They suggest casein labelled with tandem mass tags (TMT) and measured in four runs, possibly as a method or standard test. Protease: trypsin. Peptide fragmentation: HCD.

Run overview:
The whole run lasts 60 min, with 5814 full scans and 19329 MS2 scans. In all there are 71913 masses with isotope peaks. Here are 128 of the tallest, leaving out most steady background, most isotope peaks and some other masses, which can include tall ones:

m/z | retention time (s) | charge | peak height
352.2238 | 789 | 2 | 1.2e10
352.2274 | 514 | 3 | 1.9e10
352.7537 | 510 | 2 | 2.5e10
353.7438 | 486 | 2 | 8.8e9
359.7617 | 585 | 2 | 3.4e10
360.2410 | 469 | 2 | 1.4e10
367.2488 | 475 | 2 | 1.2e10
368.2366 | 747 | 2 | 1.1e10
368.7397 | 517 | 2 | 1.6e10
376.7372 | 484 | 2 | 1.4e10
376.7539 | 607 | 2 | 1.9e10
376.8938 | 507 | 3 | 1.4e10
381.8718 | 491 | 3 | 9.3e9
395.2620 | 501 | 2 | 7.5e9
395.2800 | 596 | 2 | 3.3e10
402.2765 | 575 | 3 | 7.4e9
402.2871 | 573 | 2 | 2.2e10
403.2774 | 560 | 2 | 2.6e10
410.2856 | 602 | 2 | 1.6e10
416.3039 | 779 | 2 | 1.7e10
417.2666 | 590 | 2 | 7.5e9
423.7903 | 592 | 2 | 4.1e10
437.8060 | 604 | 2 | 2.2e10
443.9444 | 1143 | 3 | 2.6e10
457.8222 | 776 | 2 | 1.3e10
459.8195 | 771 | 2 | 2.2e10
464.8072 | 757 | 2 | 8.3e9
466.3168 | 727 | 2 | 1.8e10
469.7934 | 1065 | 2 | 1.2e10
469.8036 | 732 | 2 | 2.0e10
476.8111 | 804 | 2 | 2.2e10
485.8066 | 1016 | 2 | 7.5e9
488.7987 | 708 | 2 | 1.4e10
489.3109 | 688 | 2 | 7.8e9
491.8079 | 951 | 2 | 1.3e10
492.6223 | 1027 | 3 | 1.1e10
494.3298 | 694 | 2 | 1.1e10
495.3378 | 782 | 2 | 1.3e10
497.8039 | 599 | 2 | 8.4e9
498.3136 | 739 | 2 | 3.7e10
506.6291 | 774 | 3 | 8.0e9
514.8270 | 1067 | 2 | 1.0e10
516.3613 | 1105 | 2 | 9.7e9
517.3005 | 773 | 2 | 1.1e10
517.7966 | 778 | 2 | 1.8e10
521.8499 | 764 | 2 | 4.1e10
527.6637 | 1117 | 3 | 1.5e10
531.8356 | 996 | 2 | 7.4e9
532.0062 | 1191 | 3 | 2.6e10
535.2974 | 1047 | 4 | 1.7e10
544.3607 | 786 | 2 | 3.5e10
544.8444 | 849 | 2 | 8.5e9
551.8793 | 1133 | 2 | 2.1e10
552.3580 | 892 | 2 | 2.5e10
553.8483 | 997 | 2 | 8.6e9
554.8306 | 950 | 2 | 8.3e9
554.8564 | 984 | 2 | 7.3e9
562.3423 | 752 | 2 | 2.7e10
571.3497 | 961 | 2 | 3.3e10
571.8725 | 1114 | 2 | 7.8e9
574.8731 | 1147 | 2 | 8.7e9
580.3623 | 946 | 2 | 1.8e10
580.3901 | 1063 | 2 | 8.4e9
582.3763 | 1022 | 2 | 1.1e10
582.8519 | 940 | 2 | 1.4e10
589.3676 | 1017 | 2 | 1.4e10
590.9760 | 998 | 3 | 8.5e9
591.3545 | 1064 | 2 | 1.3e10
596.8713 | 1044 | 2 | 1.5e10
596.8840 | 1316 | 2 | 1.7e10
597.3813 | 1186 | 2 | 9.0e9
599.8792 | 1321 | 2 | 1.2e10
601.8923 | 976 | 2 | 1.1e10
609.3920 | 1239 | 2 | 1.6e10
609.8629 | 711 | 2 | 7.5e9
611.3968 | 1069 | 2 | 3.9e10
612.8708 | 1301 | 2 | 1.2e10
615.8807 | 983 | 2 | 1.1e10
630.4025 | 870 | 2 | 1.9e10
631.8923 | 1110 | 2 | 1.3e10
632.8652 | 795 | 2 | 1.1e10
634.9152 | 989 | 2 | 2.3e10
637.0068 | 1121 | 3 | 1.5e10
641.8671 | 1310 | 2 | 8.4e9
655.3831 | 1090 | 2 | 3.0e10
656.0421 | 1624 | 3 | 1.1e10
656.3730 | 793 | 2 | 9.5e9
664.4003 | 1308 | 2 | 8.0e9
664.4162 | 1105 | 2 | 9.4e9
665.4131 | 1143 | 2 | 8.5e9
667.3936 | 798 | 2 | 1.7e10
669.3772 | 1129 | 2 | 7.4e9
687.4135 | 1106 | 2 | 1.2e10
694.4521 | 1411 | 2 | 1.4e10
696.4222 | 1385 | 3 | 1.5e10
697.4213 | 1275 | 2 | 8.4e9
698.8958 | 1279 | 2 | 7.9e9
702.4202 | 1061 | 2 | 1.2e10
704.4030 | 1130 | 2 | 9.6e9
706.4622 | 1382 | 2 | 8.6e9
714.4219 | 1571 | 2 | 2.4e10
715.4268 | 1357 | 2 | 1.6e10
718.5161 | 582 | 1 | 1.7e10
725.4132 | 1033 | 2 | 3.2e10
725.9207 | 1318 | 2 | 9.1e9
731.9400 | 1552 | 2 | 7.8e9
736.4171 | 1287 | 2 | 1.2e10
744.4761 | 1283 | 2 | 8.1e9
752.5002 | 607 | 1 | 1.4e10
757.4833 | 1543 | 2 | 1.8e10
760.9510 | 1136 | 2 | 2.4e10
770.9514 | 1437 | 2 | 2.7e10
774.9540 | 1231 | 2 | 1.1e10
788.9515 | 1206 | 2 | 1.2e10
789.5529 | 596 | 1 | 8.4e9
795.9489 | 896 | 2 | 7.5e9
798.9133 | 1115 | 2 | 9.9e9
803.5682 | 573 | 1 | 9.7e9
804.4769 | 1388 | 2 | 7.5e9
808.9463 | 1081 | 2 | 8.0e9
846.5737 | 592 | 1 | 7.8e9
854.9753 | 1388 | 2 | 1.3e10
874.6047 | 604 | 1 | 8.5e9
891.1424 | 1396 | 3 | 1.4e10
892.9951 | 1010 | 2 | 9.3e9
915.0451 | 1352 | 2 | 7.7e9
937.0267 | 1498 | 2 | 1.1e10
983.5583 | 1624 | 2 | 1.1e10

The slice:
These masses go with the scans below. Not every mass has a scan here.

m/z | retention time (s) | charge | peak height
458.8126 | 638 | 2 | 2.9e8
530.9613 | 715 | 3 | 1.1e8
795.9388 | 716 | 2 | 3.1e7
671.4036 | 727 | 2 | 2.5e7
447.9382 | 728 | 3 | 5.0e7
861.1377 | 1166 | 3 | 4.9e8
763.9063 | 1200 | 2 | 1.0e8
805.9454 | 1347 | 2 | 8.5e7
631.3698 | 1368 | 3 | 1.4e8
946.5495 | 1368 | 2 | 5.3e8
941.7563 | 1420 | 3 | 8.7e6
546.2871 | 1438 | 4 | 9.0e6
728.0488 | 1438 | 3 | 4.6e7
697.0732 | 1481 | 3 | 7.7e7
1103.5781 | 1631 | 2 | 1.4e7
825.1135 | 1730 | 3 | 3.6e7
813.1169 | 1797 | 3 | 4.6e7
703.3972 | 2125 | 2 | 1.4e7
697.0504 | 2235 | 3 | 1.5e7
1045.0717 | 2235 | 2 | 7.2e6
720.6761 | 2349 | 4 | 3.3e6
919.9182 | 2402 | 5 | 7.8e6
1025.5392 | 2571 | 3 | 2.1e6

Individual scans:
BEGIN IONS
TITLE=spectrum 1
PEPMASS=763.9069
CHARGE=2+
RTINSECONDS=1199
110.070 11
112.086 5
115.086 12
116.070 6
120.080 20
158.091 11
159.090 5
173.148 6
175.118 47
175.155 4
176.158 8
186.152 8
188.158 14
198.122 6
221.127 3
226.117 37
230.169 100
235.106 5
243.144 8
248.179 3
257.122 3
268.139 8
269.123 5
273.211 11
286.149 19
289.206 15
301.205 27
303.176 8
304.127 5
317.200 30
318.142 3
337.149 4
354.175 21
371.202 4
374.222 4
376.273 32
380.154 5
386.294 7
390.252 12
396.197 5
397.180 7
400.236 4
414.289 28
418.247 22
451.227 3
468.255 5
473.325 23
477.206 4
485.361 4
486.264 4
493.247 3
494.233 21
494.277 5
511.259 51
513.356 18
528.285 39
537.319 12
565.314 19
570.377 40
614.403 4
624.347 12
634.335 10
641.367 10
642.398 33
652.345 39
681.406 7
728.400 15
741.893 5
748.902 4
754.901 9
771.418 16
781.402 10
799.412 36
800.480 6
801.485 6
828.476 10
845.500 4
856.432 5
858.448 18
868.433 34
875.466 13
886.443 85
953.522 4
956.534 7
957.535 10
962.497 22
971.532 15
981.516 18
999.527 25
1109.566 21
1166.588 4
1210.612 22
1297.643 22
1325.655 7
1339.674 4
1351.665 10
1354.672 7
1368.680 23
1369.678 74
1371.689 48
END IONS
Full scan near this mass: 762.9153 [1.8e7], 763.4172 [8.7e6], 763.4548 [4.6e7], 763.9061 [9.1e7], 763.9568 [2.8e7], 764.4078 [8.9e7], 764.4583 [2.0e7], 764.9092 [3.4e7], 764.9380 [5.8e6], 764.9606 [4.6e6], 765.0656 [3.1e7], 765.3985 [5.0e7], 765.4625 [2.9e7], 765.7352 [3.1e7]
Peptide call: [TMT6plex]-STFSFSLPQQR (99%)
Annotated peaks: imm(R-NH3) = 112.09, imm(F) = 120.08, y1-NH3 = 158.09, y1 = 175.12, int PQ-CO = 198.12, int PQ = 226.12, whole tag = 230.17, int FS = 235.11, int QQ = 257.12, y2-NH3 = 286.15, a1 = 289.21, y2 = 303.18, b1 = 317.20, int PQQ = 354.18, a2 = 390.25, b2-H2O = 400.24, b2 = 418.25, y4-NH3 = 511.26, y4 = 528.29, a3 = 537.32, b3 = 565.31, y5-NH3 = 624.35, b4-H2O = 634.34, y5 = 641.37, b4 = 652.35, y6 = 728.40, precursor-H2O^2 = 754.90, a5 = 771.42, b5-H2O = 781.40, b5 = 799.41, y7-NH3 = 858.45, b6-H2O = 868.43, y7 = 875.47, b6 = 886.44, y8 = 962.50, a7 = 971.53, b7-H2O = 981.52, b7 = 999.53, y9 = 1109.57, y10 = 1210.61

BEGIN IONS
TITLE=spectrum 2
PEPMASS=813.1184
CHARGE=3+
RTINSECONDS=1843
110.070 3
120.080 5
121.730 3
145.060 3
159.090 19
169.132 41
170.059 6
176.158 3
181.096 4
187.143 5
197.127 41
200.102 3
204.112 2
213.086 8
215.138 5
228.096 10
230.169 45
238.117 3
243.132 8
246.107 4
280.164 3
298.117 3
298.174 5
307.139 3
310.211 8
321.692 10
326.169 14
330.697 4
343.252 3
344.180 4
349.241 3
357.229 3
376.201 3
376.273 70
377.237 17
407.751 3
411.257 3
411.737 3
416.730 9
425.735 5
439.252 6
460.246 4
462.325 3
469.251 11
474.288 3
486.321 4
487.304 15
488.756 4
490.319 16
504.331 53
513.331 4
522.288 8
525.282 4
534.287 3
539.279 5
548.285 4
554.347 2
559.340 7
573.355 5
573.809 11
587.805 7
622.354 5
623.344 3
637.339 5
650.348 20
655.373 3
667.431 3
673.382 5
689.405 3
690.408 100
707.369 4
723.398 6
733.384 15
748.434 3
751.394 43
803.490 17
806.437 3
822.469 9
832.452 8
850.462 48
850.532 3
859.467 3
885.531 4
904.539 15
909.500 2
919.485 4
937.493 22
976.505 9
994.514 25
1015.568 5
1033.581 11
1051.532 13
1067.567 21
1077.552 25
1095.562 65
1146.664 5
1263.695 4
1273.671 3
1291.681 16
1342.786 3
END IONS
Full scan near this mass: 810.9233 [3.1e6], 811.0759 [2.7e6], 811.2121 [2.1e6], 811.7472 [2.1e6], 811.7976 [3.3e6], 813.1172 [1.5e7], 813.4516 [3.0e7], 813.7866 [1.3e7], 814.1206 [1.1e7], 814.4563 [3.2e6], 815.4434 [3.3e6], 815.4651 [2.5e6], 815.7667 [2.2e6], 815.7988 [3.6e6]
Peptide call: [TMT6plex]-FLC[Carbamidomethyl]TVSGTPVIETIWQK[TMT6plex] (99%)
Annotated peaks: imm(F) = 120.08, int SG = 145.06, imm(W) = 159.09, int PV-CO = 169.13, int TI-CO = 187.14, int PV = 197.13, int TI = 215.14, int SGT-H2O = 228.10, whole tag = 230.17, int IE = 243.13, int SGT = 246.11, int TPV-H2O = 280.16, int TPV = 298.17, int PVI = 310.21, int IET-H2O = 326.17, int IET = 344.18, a1 = 349.24, y1 = 376.27, b1 = 377.24, int TPVI = 411.26, int PVIE = 439.25, a2 = 462.33, y2-H2O = 486.32, y2-NH3 = 487.30, b2 = 490.32, y2 = 504.33, a3 = 622.35, b3 = 650.35, y3-NH3 = 673.38, y3 = 690.41, a4 = 723.40, b4-H2O = 733.38, b4 = 751.39, y4 = 803.49, a5 = 822.47, b5-H2O = 832.45, b5 = 850.46, y5 = 904.54, a6 = 909.50, b6-H2O = 919.49, b6 = 937.49, b7-H2O = 976.51, b7 = 994.51, y6-H2O = 1015.57, y6 = 1033.58, a8 = 1067.57, b8-H2O = 1077.55, b8 = 1095.56, y7 = 1146.66, a10 = 1263.70, b10-H2O = 1273.67, b10 = 1291.68, y9 = 1342.79

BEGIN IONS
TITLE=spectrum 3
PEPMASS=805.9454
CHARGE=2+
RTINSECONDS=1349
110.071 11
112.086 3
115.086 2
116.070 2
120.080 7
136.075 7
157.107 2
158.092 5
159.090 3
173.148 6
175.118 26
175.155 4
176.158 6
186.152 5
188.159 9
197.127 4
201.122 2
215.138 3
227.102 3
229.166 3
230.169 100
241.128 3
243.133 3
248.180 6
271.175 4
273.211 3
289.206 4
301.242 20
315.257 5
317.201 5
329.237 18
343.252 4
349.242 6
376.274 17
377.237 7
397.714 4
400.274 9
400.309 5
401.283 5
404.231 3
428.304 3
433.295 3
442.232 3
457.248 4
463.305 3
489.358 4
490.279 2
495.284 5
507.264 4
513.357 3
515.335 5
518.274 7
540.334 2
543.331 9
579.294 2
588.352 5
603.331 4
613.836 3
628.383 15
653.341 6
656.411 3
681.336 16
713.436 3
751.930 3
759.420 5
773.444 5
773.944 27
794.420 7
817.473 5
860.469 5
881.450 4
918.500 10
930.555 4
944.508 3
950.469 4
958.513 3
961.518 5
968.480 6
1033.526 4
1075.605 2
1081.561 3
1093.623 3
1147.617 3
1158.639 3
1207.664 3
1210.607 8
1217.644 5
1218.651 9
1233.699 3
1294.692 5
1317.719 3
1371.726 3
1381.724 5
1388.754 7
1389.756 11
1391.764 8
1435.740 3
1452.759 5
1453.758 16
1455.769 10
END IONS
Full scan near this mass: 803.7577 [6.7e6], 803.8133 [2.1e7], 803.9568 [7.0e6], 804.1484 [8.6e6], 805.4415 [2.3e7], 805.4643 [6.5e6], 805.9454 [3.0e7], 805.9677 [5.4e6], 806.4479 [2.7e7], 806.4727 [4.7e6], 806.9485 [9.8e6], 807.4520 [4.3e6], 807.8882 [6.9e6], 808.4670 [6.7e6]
Peptide call: [TMT6plex]-SSNYISSLEILR (99%)
Annotated peaks: imm(R-NH3) = 112.09, imm(Y) = 136.08, y1-H2O = 157.11, y1-NH3 = 158.09, y1 = 175.12, whole tag = 230.17, y2-NH3 = 271.18, a1 = 289.21, b1 = 317.20, y3 = 401.28, b2 = 404.23, a3 = 490.28, b3 = 518.27, a4 = 653.34, b4 = 681.34, b5 = 794.42, y7 = 817.47, b6 = 881.45, y8 = 930.56, b7-H2O = 950.47, b7 = 968.48, y9-H2O = 1075.61, b8 = 1081.56, y9 = 1093.62, y10 = 1207.66, b9 = 1210.61, y11 = 1294.69

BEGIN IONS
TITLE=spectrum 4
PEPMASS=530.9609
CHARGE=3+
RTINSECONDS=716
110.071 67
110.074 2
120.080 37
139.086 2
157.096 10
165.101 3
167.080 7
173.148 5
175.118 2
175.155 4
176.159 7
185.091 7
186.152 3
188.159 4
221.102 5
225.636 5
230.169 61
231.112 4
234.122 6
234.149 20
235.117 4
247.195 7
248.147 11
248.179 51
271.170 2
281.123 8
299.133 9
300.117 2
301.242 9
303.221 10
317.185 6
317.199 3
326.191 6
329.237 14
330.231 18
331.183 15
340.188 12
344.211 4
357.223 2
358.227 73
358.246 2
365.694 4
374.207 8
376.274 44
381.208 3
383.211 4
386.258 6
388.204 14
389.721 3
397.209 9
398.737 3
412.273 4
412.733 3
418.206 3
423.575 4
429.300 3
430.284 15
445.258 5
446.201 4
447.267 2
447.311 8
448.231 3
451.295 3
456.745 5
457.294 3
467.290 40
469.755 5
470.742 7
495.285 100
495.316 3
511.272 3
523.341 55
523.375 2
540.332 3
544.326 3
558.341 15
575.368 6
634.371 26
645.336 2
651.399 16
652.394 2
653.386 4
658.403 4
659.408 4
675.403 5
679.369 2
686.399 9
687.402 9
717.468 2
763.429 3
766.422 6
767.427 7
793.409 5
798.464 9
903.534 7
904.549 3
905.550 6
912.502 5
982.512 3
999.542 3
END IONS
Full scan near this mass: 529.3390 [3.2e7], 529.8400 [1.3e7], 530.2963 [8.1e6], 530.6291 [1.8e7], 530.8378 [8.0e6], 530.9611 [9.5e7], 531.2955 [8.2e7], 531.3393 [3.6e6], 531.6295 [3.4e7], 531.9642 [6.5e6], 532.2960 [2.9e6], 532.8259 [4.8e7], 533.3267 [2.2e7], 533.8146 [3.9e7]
Peptide call: [TMT6plex]-QHPSNFQFK[TMT6plex] (99%)
Annotated peaks: imm(H) = 110.07, imm(F) = 120.08, int PS-CO = 157.10, int PS-H2O = 167.08, int PS = 185.09, whole tag = 230.17, int HP = 235.12, b2^2 = 248.15, int PSN-H2O = 281.12, int PSN = 299.13, a1 = 330.23, b4-H2O^2 = 331.18, b4^2 = 340.19, b1 = 358.23, y1 = 376.27, b5-H2O^2 = 388.20, b5^2 = 397.21, int PSNF = 446.20, a2 = 467.29, b6^2 = 470.74, b2 = 495.29, y2 = 523.34, y3-NH3 = 634.37, y3 = 651.40, b4 = 679.37, b5 = 793.41, y4 = 798.46, y5 = 912.50, y6-NH3 = 982.51, y6 = 999.54

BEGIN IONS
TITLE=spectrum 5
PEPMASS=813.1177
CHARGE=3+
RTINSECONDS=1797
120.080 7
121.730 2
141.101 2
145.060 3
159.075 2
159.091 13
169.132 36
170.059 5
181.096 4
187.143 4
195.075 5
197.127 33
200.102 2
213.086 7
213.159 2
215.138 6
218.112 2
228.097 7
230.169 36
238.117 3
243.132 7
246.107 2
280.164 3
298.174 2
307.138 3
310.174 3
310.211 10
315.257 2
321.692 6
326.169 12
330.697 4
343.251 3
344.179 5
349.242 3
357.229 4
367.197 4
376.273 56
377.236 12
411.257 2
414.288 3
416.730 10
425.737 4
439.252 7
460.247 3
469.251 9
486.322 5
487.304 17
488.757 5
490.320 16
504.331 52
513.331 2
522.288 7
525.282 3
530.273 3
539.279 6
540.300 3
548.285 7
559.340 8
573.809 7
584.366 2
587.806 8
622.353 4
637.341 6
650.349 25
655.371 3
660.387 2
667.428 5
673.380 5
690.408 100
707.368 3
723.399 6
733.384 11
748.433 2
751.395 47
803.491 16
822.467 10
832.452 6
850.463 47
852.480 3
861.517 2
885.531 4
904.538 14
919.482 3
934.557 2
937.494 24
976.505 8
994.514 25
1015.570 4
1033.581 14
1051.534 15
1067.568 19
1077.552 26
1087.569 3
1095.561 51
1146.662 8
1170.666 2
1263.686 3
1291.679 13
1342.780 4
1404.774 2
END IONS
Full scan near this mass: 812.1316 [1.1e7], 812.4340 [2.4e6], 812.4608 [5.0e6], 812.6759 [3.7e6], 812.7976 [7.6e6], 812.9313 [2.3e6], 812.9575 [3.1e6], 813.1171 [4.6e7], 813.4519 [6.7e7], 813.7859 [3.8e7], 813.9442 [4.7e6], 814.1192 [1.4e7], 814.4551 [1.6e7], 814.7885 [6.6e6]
Same precursor as scan 2. Shared peaks include scan 2's y1, y2, y3, y4, y5, y6, y7 and y9.
Peptide call: [TMT6plex]-FLC[Carbamidomethyl]TVSGTPVIETIWQK[TMT6plex] (99%)
Annotated peaks: imm(F) = 120.08, int SG = 145.06, int GT = 159.08, imm(W) = 159.09, int PV-CO = 169.13, int TI-CO = 187.14, int PV = 197.13, int VI = 213.16, int TI = 215.14, int SGT-H2O = 228.10, whole tag = 230.17, int IE = 243.13, int SGT = 246.11, int TPV-H2O = 280.16, int TPV = 298.17, int PVI = 310.21, int IET-H2O = 326.17, int IET = 344.18, a1 = 349.24, y1 = 376.27, b1 = 377.24, int TPVI = 411.26, int PVIE = 439.25, y2-H2O = 486.32, y2-NH3 = 487.30, b2 = 490.32, y2 = 504.33, int PVIET = 540.30, a3 = 622.35, b3 = 650.35, y3-NH3 = 673.38, y3 = 690.41, a4 = 723.40, b4-H2O = 733.38, b4 = 751.40, y4 = 803.49, a5 = 822.47, b5-H2O = 832.45, b5 = 850.46, y5 = 904.54, b6-H2O = 919.48, b6 = 937.49, b7-H2O = 976.51, b7 = 994.51, y6-H2O = 1015.57, y6 = 1033.58, a8 = 1067.57, b8-H2O = 1077.55, b8 = 1095.56, y7 = 1146.66, a10 = 1263.69, b10 = 1291.68, y9 = 1342.78, b11 = 1404.77
Likely also present: [TMT6plex]-IPNIFAIGDVVAGPM[Oxidation]LAHK[TMT6plex]/3 at m/z 813.13, with y2 = 513.33, y3 = 584.37, b4 = 667.43, b6 = 885.53, b9 = 1170.67

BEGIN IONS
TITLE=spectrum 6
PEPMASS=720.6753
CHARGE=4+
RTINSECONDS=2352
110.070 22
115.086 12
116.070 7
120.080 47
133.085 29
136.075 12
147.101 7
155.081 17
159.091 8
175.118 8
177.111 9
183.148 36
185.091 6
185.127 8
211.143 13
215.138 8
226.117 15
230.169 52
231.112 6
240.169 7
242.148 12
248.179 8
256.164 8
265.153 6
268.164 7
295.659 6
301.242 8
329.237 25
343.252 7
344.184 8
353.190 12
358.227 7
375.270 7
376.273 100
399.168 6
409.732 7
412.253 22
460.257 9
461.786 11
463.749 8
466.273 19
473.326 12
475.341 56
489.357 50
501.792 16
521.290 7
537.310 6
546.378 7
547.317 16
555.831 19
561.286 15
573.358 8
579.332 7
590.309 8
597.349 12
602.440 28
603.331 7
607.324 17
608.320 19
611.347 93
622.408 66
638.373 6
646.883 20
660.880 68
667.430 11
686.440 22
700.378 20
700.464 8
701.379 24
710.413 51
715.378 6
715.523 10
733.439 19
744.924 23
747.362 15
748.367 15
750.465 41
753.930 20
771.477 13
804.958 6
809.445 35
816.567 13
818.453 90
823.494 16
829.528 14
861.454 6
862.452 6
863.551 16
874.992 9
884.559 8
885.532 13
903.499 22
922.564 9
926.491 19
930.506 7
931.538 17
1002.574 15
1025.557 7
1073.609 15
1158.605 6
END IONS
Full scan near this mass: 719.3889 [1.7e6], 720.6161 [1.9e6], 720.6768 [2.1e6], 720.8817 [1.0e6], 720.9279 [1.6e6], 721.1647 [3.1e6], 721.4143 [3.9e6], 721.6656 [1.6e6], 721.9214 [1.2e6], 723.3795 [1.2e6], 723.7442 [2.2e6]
Peptide call: [TMT6plex]-VPFIHVGNQVVSELGPIIQFVK[TMT6plex] via the M+1 peak (99%)
Annotated peaks: imm(H) = 110.07, imm(F) = 120.08, int GP = 155.08, int PI-CO = 183.15, int PI = 211.14, whole tag = 230.17, int IQ = 242.15, int LGP = 268.16, a1 = 301.24, b1 = 329.24, y1 = 376.27, b5^2 = 412.25, b6^2 = 461.79, y2 = 475.34, b8^2 = 547.32, b3 = 573.36, b9^2 = 611.35, y3 = 622.41, b10^2 = 660.88, b4 = 686.44, b11^2 = 710.41, y4-NH3 = 733.44, b12-H2O^2 = 744.92, y4 = 750.47, b12^2 = 753.93, b13-H2O^2 = 809.45, b13^2 = 818.45, b5 = 823.49, y5 = 863.55, b14^2 = 874.99, b15^2 = 903.50, b6 = 922.56

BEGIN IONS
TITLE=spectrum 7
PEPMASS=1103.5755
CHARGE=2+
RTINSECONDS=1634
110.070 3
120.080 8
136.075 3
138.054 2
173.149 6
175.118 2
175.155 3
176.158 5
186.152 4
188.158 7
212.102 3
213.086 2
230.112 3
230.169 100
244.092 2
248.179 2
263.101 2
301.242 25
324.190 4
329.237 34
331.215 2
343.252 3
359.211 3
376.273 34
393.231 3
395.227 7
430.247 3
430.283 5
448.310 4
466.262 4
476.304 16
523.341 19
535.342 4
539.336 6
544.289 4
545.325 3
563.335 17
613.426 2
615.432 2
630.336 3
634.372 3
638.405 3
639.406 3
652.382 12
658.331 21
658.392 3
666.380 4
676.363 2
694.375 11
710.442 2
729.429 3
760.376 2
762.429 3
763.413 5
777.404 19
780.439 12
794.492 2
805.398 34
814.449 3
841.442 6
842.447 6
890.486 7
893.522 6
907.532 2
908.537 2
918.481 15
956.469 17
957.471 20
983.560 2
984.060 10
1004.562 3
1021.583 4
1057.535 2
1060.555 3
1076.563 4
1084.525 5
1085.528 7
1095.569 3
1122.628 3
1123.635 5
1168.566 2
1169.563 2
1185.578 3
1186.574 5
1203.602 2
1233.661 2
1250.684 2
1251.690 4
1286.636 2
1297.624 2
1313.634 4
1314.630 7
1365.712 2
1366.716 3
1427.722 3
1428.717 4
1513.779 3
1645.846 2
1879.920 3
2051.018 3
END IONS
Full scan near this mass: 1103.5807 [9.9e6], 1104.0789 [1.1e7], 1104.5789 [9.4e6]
Peptide call: [TMT6plex]-VFSMFDQTQIQEFK[TMT6plex] (99%)
Annotated peaks: imm(F) = 120.08, whole tag = 230.17, a1 = 301.24, b1 = 329.24, y1 = 376.27, a2 = 448.31, b2 = 476.30, y2 = 523.34, a3 = 535.34, b3-H2O = 545.33, b3 = 563.34, y3-H2O = 634.37, y3 = 652.38, a4 = 666.38, b4-H2O = 676.36, b4 = 694.38, y4-H2O = 762.43, y4-NH3 = 763.41, y4 = 780.44, b5 = 841.44, b5 iso1 = 842.45, y5 = 893.52, b6 = 956.47, b6 iso1 = 957.47, y6-NH3 = 1004.56, y6 = 1021.58, b7 = 1084.53, y7 = 1122.63, b8 = 1185.58, y8-NH3 = 1233.66, y8 = 1250.68, b9 = 1313.63, y9 = 1365.71, y9 iso1 = 1366.72

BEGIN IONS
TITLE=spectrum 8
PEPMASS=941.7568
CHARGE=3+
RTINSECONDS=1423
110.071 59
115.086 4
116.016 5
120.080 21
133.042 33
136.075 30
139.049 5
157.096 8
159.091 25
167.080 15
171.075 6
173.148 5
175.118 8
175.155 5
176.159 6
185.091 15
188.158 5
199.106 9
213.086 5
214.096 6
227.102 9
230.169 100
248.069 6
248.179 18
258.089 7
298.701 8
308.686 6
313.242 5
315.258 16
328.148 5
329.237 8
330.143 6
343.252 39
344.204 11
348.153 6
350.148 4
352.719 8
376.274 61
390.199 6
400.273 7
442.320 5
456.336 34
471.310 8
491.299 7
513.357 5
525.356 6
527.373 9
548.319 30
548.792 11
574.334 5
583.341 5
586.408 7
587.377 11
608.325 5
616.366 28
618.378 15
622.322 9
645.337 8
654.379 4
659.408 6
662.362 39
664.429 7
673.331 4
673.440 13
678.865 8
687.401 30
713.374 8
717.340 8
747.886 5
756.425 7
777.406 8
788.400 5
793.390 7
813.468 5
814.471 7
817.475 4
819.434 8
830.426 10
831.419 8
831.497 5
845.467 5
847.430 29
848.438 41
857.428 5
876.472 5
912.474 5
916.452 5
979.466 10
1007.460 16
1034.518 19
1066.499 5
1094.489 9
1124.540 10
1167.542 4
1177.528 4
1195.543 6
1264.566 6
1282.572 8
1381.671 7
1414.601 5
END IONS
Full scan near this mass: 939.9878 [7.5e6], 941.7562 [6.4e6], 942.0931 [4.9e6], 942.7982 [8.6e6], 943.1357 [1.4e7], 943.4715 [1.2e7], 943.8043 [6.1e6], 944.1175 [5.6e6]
Peptide call: [TMT6plex]-ILC[Carbamidomethyl]AC[Carbamidomethyl]C[Carbamidomethyl]STSC[Carbamidomethyl]PSYWWNGDK[TMT6plex] (99%)
Annotated peaks: imm(C(cam)) = 133.04, imm(Y) = 136.08, int PS-CO = 157.10, imm(W) = 159.09, int PS-H2O = 167.08, int PS = 185.09, whole tag = 230.17, int C[Carbamidomethyl]S = 248.07, int C[Carbamidomethyl]P = 258.09, a1 = 315.26, int PSY-H2O = 330.14, b1 = 343.25, int PSY = 348.15, int YW = 350.15, y1 = 376.27, b2 = 456.34, y2 = 491.30, y3 = 548.32, b3 = 616.37, y4-NH3 = 645.34, a4 = 659.41, y4 = 662.36, b4 = 687.40, a5 = 819.43, y5-H2O = 830.43, y5-NH3 = 831.42, b5 = 847.43, y5 = 848.44, a6 = 979.47, b6 = 1007.46, y6 = 1034.52, a7 = 1066.50, b7 = 1094.49, a8 = 1167.54, b8-H2O = 1177.53, b8 = 1195.54, b9-H2O = 1264.57, b9 = 1282.57, y9 = 1381.67

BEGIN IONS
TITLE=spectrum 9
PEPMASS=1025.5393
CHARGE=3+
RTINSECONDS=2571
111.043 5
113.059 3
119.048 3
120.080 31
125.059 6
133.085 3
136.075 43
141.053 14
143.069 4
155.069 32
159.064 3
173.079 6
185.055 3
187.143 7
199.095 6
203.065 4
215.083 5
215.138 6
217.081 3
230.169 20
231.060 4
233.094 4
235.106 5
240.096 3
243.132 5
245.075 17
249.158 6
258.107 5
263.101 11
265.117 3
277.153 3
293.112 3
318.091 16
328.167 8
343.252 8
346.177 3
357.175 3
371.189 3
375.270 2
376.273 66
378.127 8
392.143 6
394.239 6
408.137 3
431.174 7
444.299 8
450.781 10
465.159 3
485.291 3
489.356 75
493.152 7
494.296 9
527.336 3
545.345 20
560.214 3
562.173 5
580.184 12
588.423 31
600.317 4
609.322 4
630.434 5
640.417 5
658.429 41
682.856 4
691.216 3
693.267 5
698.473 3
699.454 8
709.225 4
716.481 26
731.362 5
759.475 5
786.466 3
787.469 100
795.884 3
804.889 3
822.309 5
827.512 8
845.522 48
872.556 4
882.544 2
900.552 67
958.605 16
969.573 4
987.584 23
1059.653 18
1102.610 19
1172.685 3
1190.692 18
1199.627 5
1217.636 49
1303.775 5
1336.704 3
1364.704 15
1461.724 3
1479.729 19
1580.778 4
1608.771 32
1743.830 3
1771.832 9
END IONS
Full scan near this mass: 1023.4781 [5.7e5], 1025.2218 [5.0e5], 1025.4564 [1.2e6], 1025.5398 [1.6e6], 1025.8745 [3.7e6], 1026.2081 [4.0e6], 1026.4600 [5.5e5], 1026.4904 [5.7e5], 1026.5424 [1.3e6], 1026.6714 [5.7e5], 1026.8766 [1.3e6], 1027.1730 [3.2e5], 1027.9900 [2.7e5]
Peptide call: [TMT6plex]-LTTIELSDDFDEYIMTIEQVIK[TMT6plex] (99%)
Annotated peaks: imm(F) = 120.08, imm(Y) = 136.08, int SD-H2O = 185.06, int TI-CO = 187.14, int SD = 203.07, int MT-H2O = 215.08, int TI = 215.14, int DE-CO = 217.08, whole tag = 230.17, int DD = 231.06, int MT = 233.09, int DF-CO = 235.11, int EQ-H2O = 240.10, int IE = 243.13, int DE = 245.08, int YI-CO = 249.16, int EQ = 258.11, int DF = 263.10, int EY-CO = 265.12, int YI = 277.15, int EY = 293.11, int SDD = 318.09, int IMT-H2O = 328.17, b1 = 343.25, int IMT = 346.18, int EQV = 357.18, int IEQ = 371.19, y1 = 376.27, int DDF = 378.13, int FDE = 392.14, int DEY = 408.14, int LSDD = 431.17, b2 = 444.30, int SDDF = 465.16, y2 = 489.36, int DDFD = 493.15, b3-H2O = 527.34, b3 = 545.35, y3 = 588.42, a4 = 630.43, b4-H2O = 640.42, b4 = 658.43, y4-H2O = 698.47, y4-NH3 = 699.45, y4 = 716.48, a5 = 759.48, b5 = 787.47, y5-H2O = 827.51, y5 = 845.52, a6 = 872.56, b6-H2O = 882.54, b6 = 900.55, y6 = 958.61, b7-H2O = 969.57, b7 = 987.58, y7 = 1059.65, b8 = 1102.61, y8-H2O = 1172.69, y8 = 1190.69, b9-H2O = 1199.63, b9 = 1217.64, y9 = 1303.78, a10 = 1336.70, b10 = 1364.70, b11-H2O = 1461.72, b11 = 1479.73, a12 = 1580.78, b12 = 1608.77, a13 = 1743.83, b13 = 1771.83

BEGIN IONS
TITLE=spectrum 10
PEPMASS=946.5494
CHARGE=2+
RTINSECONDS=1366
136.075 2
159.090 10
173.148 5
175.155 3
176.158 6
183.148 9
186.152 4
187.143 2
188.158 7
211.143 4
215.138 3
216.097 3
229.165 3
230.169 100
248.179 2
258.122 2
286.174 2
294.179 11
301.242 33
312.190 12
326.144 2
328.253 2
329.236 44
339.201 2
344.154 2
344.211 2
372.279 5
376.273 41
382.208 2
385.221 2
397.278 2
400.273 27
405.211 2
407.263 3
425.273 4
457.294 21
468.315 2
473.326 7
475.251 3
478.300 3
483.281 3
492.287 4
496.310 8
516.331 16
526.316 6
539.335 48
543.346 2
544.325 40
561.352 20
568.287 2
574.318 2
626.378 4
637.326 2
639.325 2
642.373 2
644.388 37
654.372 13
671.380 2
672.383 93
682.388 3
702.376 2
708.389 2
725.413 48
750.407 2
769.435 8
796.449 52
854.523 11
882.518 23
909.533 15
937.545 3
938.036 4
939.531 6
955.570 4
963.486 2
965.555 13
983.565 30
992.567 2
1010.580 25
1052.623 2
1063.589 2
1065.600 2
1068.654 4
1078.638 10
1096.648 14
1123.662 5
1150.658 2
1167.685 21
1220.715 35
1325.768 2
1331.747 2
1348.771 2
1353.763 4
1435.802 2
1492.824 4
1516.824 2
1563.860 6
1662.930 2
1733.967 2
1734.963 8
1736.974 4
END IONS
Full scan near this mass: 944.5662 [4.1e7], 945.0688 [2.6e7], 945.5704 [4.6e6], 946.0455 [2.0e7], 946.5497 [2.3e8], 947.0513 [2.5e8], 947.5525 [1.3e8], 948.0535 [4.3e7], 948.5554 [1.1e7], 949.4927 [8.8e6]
Peptide call: [TMT6plex]-VAGSQPITIAWYK[TMT6plex] (99%)
Annotated peaks: imm(Y) = 136.08, imm(W) = 159.09, int PI-CO = 183.15, int IT-CO = 187.14, int PI = 211.14, int IT = 215.14, int SQ = 216.10, whole tag = 230.17, int AW = 258.12, int TIA = 286.17, int PIT-H2O = 294.18, a1 = 301.24, int PIT = 312.19, b1 = 329.24, int QPI = 339.20, int AGSQ = 344.15, a2 = 372.28, y1 = 376.27, b2 = 400.27, int PITI = 425.27, b3 = 457.29, int PITIA = 496.31, a4 = 516.33, b4-H2O = 526.32, y2 = 539.34, b4 = 544.33, a5 = 644.39, b5-H2O = 654.37, b5 = 672.38, int PITIAW = 682.39, y3-NH3 = 708.39, y3 = 725.41, b6 = 769.44, y4 = 796.45, a7 = 854.52, b7 = 882.52, y5 = 909.53, precursor-H2O^2 = 937.55, precursor-NH3^2 = 938.04, a8 = 955.57, b8-H2O = 965.56, b8 = 983.57, y6-H2O = 992.57, y6 = 1010.58, a9 = 1068.65, b9-H2O = 1078.64, b9 = 1096.65, y7 = 1123.66, b10-NH3 = 1150.66, b10 = 1167.69, y8 = 1220.72, a11 = 1325.77, y9-NH3 = 1331.75, y9 = 1348.77, b11 = 1353.76, y10 = 1435.80, y11 = 1492.82, b12 = 1516.82, y12 = 1563.86

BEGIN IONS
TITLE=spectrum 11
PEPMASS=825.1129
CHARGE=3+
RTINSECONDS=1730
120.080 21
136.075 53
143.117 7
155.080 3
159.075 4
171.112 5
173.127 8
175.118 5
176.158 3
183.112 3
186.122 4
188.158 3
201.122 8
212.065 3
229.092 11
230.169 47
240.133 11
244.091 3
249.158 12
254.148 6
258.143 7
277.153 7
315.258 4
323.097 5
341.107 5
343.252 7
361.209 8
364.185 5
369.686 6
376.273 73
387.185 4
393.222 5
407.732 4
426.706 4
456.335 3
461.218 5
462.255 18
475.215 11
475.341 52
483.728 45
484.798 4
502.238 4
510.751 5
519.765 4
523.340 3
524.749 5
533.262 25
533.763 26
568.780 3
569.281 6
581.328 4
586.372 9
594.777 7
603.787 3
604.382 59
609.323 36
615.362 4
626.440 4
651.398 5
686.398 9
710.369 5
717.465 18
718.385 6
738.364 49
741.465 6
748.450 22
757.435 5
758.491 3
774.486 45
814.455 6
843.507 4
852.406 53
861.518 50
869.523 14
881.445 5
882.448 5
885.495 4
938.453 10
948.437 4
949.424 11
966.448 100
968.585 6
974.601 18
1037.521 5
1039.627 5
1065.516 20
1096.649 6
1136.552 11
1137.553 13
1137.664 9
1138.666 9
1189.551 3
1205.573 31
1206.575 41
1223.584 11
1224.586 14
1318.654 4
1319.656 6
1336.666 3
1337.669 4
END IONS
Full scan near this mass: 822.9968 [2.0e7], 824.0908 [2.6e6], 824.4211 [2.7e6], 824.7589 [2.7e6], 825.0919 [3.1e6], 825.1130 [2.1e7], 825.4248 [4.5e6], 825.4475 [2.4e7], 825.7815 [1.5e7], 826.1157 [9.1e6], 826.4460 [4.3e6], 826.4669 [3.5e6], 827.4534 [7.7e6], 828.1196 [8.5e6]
Peptide call: [TMT6plex]-MTFENNVASLYLSGIEVK[TMT6plex] (99%)
Annotated peaks: imm(F) = 120.08, imm(Y) = 136.08, int VA-CO = 143.12, int AS = 159.08, int VA = 171.11, int SL-CO = 173.13, int SL-H2O = 183.11, int SL = 201.12, int NN = 229.09, whole tag = 230.17, int VAS-H2O = 240.13, int EN = 244.09, int LY-CO = 249.16, int VAS = 258.14, int LY = 277.15, b1 = 361.21, int SLY = 364.19, y1 = 376.27, int SGIE = 387.19, b2 = 462.26, y2 = 475.34, a3 = 581.33, y3-H2O = 586.37, y3 = 604.38, b3 = 609.32, a4 = 710.37, y4 = 717.47, b4 = 738.36, y5 = 774.49, y6-H2O = 843.51, b5 = 852.41, y6 = 861.52, a6 = 938.45, b6-H2O = 948.44, b6-NH3 = 949.42, b6 = 966.45, y7 = 974.60, a7 = 1037.52, b7 = 1065.52, b8 = 1136.55, b8 iso1 = 1137.55, y8 = 1137.66, y8 iso1 = 1138.67, b9-H2O = 1205.57, b9-H2O iso1 = 1206.58, b9 = 1223.58, b9 iso1 = 1224.59, b10-H2O = 1318.65, b10 = 1336.67, b10 iso1 = 1337.67

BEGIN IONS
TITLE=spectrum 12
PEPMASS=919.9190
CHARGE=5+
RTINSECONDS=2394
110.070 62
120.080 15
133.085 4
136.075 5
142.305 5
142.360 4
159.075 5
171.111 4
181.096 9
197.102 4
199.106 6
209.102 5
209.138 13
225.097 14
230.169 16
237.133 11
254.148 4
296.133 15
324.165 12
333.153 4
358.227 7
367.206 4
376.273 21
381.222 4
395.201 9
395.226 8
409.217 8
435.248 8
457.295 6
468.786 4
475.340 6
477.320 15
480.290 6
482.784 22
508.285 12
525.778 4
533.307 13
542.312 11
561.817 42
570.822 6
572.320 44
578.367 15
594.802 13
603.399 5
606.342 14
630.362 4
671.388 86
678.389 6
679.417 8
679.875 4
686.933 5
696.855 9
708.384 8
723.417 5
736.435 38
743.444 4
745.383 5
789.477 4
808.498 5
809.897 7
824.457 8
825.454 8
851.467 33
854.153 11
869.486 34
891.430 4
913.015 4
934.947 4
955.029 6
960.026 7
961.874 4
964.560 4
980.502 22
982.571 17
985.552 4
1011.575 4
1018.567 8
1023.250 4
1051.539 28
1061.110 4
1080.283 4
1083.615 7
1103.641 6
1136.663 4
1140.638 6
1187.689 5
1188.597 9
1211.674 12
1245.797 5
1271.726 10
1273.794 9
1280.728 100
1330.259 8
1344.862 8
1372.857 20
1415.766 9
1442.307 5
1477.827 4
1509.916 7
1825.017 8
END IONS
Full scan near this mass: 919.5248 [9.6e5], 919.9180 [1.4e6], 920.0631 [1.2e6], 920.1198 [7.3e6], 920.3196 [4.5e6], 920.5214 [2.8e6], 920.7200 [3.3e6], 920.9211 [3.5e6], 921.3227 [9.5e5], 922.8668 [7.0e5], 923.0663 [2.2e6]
Peptide call: [TMT6plex]-QVDVPTLTGAFGILASHVPTLQVLRPGLVVVHAEDGTTTK[TMT6plex] (99%)
Annotated peaks: imm(H) = 110.07, imm(F) = 120.08, int TG = 159.08, int GI = 171.11, int PT-H2O = 181.10, int SH-CO = 197.10, int PT = 199.11, int HA = 209.10, int HV-CO = 209.14, int SH = 225.10, whole tag = 230.17, int HV = 237.13, int ASH = 296.13, int SHV = 324.17, int GAFG = 333.15, b1 = 358.23, y1 = 376.27, int ASHV = 395.20, int LASH = 409.22, b2 = 457.30, y2 = 477.32, b3 = 572.32, y3 = 578.37, y9^2 = 594.80, b4 = 671.39, y4 = 679.42, y5 = 736.44, y6 = 851.47, y22^3 = 854.15, b6 = 869.49, y16^2 = 955.03, b17-H2O^2 = 960.03, y25^3 = 961.87, b7-H2O = 964.56, y7 = 980.50, b7 = 982.57, y26^3 = 985.55, y17^2 = 1011.58, b18^2 = 1018.57, y27^3 = 1023.25, y8 = 1051.54, y18^2 = 1061.11, b8 = 1083.62, b30^3 = 1103.64, b31^3 = 1136.66, b9 = 1140.64, y9 = 1188.60, b10 = 1211.67, y22-H2O^2 = 1271.73, y22^2 = 1280.73, y23^2 = 1330.26, b12 = 1415.77, y25^2 = 1442.31, y26^2 = 1477.83

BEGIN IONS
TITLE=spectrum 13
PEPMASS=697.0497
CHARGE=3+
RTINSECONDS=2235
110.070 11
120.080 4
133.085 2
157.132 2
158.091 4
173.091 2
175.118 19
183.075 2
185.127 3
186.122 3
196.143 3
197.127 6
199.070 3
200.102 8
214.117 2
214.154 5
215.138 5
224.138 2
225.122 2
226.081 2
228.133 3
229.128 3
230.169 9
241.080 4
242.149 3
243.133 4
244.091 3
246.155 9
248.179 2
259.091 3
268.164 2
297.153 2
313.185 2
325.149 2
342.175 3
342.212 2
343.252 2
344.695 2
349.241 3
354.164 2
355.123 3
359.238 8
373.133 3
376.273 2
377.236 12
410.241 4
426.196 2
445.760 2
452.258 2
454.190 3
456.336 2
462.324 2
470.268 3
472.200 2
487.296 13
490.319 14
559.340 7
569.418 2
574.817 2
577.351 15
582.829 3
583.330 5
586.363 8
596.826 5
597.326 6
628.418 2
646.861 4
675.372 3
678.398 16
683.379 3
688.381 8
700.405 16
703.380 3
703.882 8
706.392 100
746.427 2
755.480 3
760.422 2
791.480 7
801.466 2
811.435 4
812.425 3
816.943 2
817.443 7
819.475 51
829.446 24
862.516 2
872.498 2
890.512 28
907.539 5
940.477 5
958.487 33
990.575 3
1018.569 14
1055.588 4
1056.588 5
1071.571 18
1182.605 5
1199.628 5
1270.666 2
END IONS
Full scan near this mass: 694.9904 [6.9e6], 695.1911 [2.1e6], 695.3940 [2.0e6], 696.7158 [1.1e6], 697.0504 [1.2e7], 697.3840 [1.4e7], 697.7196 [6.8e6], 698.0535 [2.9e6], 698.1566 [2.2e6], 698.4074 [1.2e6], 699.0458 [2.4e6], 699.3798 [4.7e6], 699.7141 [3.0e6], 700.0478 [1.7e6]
Peptide call: [TMT6plex]-FLSELAQLEENVQLAR (99%)
Annotated peaks: imm(F) = 120.08, int LA-CO = 157.13, y1-NH3 = 158.09, y1 = 175.12, int LA = 185.13, int NV-CO = 186.12, int AQ = 200.10, int NV = 214.12, int QL-CO = 214.15, int EL-CO = 215.14, int EL-H2O = 225.12, int EN-H2O = 226.08, int VQ = 228.13, y2-NH3 = 229.13, whole tag = 230.17, int EE-H2O = 241.08, int QL = 242.15, int EL = 243.13, int EN = 244.09, y2 = 246.16, int EE = 259.09, int LAQ = 313.19, int NVQ = 342.18, y3-NH3 = 342.21, a1 = 349.24, int EEN-H2O = 355.12, y3 = 359.24, int EEN = 373.13, b1 = 377.24, a2 = 462.32, y4-NH3 = 470.27, int EENV = 472.20, y4 = 487.30, b2 = 490.32, b3-H2O = 559.34, b3 = 577.35, y5 = 586.36, a4 = 678.40, y6-NH3 = 683.38, b4-H2O = 688.38, y6 = 700.41, b4 = 706.39, a5 = 791.48, b5-H2O = 801.47, y7-H2O = 811.44, y7-NH3 = 812.43, b5 = 819.48, y7 = 829.45, a6 = 862.52, b6-H2O = 872.50, b6 = 890.51, y8-H2O = 940.48, y8 = 958.49, a7 = 990.58, b7 = 1018.57, y9 = 1071.57, y10-NH3 = 1182.61, y10 = 1199.63, y11 = 1270.67

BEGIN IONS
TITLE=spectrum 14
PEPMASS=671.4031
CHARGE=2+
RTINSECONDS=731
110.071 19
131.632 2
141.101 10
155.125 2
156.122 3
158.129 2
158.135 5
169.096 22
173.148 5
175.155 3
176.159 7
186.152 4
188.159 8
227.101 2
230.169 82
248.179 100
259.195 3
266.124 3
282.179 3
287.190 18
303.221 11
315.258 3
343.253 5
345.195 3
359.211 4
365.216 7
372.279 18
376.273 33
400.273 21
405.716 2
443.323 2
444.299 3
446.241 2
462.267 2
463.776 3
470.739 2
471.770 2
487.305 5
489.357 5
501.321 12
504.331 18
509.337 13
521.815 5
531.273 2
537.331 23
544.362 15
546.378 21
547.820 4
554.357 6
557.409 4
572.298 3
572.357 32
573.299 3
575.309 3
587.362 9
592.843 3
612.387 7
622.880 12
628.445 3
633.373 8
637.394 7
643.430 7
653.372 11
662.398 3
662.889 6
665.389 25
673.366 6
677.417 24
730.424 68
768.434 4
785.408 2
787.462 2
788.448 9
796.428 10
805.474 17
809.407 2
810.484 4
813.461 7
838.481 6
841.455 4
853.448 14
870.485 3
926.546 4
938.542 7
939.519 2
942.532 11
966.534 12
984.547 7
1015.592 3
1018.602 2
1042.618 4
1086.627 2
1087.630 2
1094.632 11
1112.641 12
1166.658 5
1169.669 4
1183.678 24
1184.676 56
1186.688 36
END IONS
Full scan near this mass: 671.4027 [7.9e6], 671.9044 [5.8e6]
Peptide call: [TMT6plex]-GLHQMGIK[TMT6plex] (99%)
Annotated peaks: imm(H) = 110.07, whole tag = 230.17, a1 = 259.20, b1 = 287.19, a2 = 372.28, y1 = 376.27, b2 = 400.27, y6^2 = 471.77, y2 = 489.36, a3 = 509.34, b3 = 537.33, y3 = 546.38, a4 = 637.39, precursor-H2O^2 = 662.40, precursor-NH3^2 = 662.89, b4 = 665.39, y4 = 677.42, a5 = 768.43, y5-NH3 = 788.45, b5 = 796.43, y5 = 805.47, b6 = 853.45, a7 = 938.54, y6 = 942.53, b7 = 966.53

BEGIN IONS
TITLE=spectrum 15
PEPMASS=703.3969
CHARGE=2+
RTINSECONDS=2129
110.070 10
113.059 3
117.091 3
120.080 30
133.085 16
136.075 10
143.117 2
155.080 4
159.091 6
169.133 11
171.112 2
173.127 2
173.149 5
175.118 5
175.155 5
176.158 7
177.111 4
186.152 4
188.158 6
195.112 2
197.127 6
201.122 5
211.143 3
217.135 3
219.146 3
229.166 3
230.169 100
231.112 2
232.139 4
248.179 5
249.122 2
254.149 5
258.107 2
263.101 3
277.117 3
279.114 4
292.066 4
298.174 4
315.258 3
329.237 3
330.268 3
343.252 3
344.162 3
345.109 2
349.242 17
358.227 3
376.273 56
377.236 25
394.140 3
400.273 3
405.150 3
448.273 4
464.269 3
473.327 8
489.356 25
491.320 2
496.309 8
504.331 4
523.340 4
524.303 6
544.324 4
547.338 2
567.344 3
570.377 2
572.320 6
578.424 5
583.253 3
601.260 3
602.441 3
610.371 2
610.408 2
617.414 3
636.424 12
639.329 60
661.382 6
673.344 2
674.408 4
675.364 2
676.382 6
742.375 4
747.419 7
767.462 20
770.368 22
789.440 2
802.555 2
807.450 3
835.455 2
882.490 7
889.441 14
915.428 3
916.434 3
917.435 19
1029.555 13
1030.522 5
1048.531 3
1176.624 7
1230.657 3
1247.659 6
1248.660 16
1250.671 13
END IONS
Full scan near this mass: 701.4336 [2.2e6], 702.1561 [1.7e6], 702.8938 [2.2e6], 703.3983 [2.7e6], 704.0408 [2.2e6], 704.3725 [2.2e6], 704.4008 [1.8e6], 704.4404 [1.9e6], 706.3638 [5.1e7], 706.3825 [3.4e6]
Peptide call: [TMT6plex]-FFDMFLK[TMT6plex] (99%)
Annotated peaks: imm(F) = 120.08, whole tag = 230.17, int FD = 263.10, int MF = 279.11, a1 = 349.24, y1 = 376.27, b1 = 377.24, int FDM = 394.14, y2 = 489.36, a2 = 496.31, b2 = 524.30, y3 = 636.42, b3 = 639.33, a4 = 742.38, y4 = 767.46, b4 = 770.37, y5 = 882.49, a5 = 889.44, b5 = 917.44, y6 = 1029.56, b6 = 1030.52

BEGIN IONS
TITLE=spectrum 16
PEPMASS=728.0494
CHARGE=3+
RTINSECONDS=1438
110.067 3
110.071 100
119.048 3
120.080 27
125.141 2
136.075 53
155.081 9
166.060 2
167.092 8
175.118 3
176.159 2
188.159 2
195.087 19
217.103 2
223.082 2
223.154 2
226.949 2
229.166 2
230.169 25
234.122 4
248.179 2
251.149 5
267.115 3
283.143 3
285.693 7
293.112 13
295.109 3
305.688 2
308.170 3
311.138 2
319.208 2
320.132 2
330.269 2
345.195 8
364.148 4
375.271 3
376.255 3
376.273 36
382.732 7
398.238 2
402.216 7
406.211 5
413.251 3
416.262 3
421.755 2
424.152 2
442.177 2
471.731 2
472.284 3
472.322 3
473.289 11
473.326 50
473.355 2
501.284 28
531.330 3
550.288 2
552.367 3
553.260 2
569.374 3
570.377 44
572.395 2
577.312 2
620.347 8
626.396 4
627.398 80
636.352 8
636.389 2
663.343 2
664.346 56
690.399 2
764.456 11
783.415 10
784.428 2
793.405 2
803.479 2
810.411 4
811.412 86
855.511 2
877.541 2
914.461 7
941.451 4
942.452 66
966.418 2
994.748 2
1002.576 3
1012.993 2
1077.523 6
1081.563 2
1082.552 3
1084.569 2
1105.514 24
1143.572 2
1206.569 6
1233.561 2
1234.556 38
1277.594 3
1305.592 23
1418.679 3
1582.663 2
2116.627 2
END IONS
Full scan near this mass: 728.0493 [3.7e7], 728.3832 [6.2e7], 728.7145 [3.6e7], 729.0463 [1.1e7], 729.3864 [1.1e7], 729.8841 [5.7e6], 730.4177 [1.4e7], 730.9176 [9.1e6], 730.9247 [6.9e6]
Peptide call: [TMT6plex]-DGVYFMYEALHGPPK[TMT6plex] (99%)
Annotated peaks: imm(H) = 110.07, imm(F) = 120.08, imm(Y) = 136.08, int GP = 155.08, int HG-CO = 167.09, int HG = 195.09, int LH-CO = 223.15, whole tag = 230.17, int LH = 251.15, int MY-CO = 267.12, int YF-CO = 283.14, y3^2 = 285.69, int YE = 293.11, int MY = 295.11, y4-NH3^2 = 305.69, int LHG = 308.17, int YF = 311.14, b1 = 345.20, int YEA = 364.15, y1 = 376.27, y5^2 = 382.73, b2 = 402.22, int MYE = 424.15, int YFM = 442.18, a3 = 473.29, y2 = 473.33, b3 = 501.28, y3-H2O = 552.37, y3 = 570.38, y4 = 627.40, a4 = 636.35, b4 = 664.35, y5 = 764.46, a5 = 783.42, b5-H2O = 793.41, b5 = 811.41, y6 = 877.54, a6 = 914.46, b6 = 942.45, a7 = 1077.52, b7 = 1105.51, a8 = 1206.57, b8 = 1234.56, a9 = 1277.59, b9 = 1305.59, b10 = 1418.68

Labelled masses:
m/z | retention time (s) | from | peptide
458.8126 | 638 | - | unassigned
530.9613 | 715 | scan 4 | [TMT6plex]-QHPSNFQFK[TMT6plex]
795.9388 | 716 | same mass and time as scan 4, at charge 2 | [TMT6plex]-QHPSNFQFK[TMT6plex]
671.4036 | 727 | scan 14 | [TMT6plex]-GLHQMGIK[TMT6plex]
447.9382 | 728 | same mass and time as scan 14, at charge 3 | [TMT6plex]-GLHQMGIK[TMT6plex]
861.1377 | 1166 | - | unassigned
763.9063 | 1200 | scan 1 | [TMT6plex]-STFSFSLPQQR
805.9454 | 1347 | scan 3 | [TMT6plex]-SSNYISSLEILR
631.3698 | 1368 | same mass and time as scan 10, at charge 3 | [TMT6plex]-VAGSQPITIAWYK[TMT6plex]
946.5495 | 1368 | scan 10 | [TMT6plex]-VAGSQPITIAWYK[TMT6plex]
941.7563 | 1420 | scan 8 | [TMT6plex]-ILC[Carbamidomethyl]AC[Carbamidomethyl]C[Carbamidomethyl]STSC[Carbamidomethyl]PSYWWNGDK[TMT6plex]
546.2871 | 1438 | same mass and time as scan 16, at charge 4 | [TMT6plex]-DGVYFMYEALHGPPK[TMT6plex]
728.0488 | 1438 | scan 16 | [TMT6plex]-DGVYFMYEALHGPPK[TMT6plex]
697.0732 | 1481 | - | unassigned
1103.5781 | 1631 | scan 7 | [TMT6plex]-VFSMFDQTQIQEFK[TMT6plex]
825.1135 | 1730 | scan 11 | [TMT6plex]-MTFENNVASLYLSGIEVK[TMT6plex]
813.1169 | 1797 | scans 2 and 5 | [TMT6plex]-FLC[Carbamidomethyl]TVSGTPVIETIWQK[TMT6plex]
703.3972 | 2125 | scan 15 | [TMT6plex]-FFDMFLK[TMT6plex]
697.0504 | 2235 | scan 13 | [TMT6plex]-FLSELAQLEENVQLAR
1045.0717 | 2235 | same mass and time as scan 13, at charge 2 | [TMT6plex]-FLSELAQLEENVQLAR
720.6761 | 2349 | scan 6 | [TMT6plex]-VPFIHVGNQVVSELGPIIQFVK[TMT6plex] via the M+1 peak
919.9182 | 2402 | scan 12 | [TMT6plex]-QVDVPTLTGAFGILASHVPTLQVLRPGLVVVHAEDGTTTK[TMT6plex]
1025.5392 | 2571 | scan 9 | [TMT6plex]-LTTIELSDDFDEYIMTIEQVIK[TMT6plex]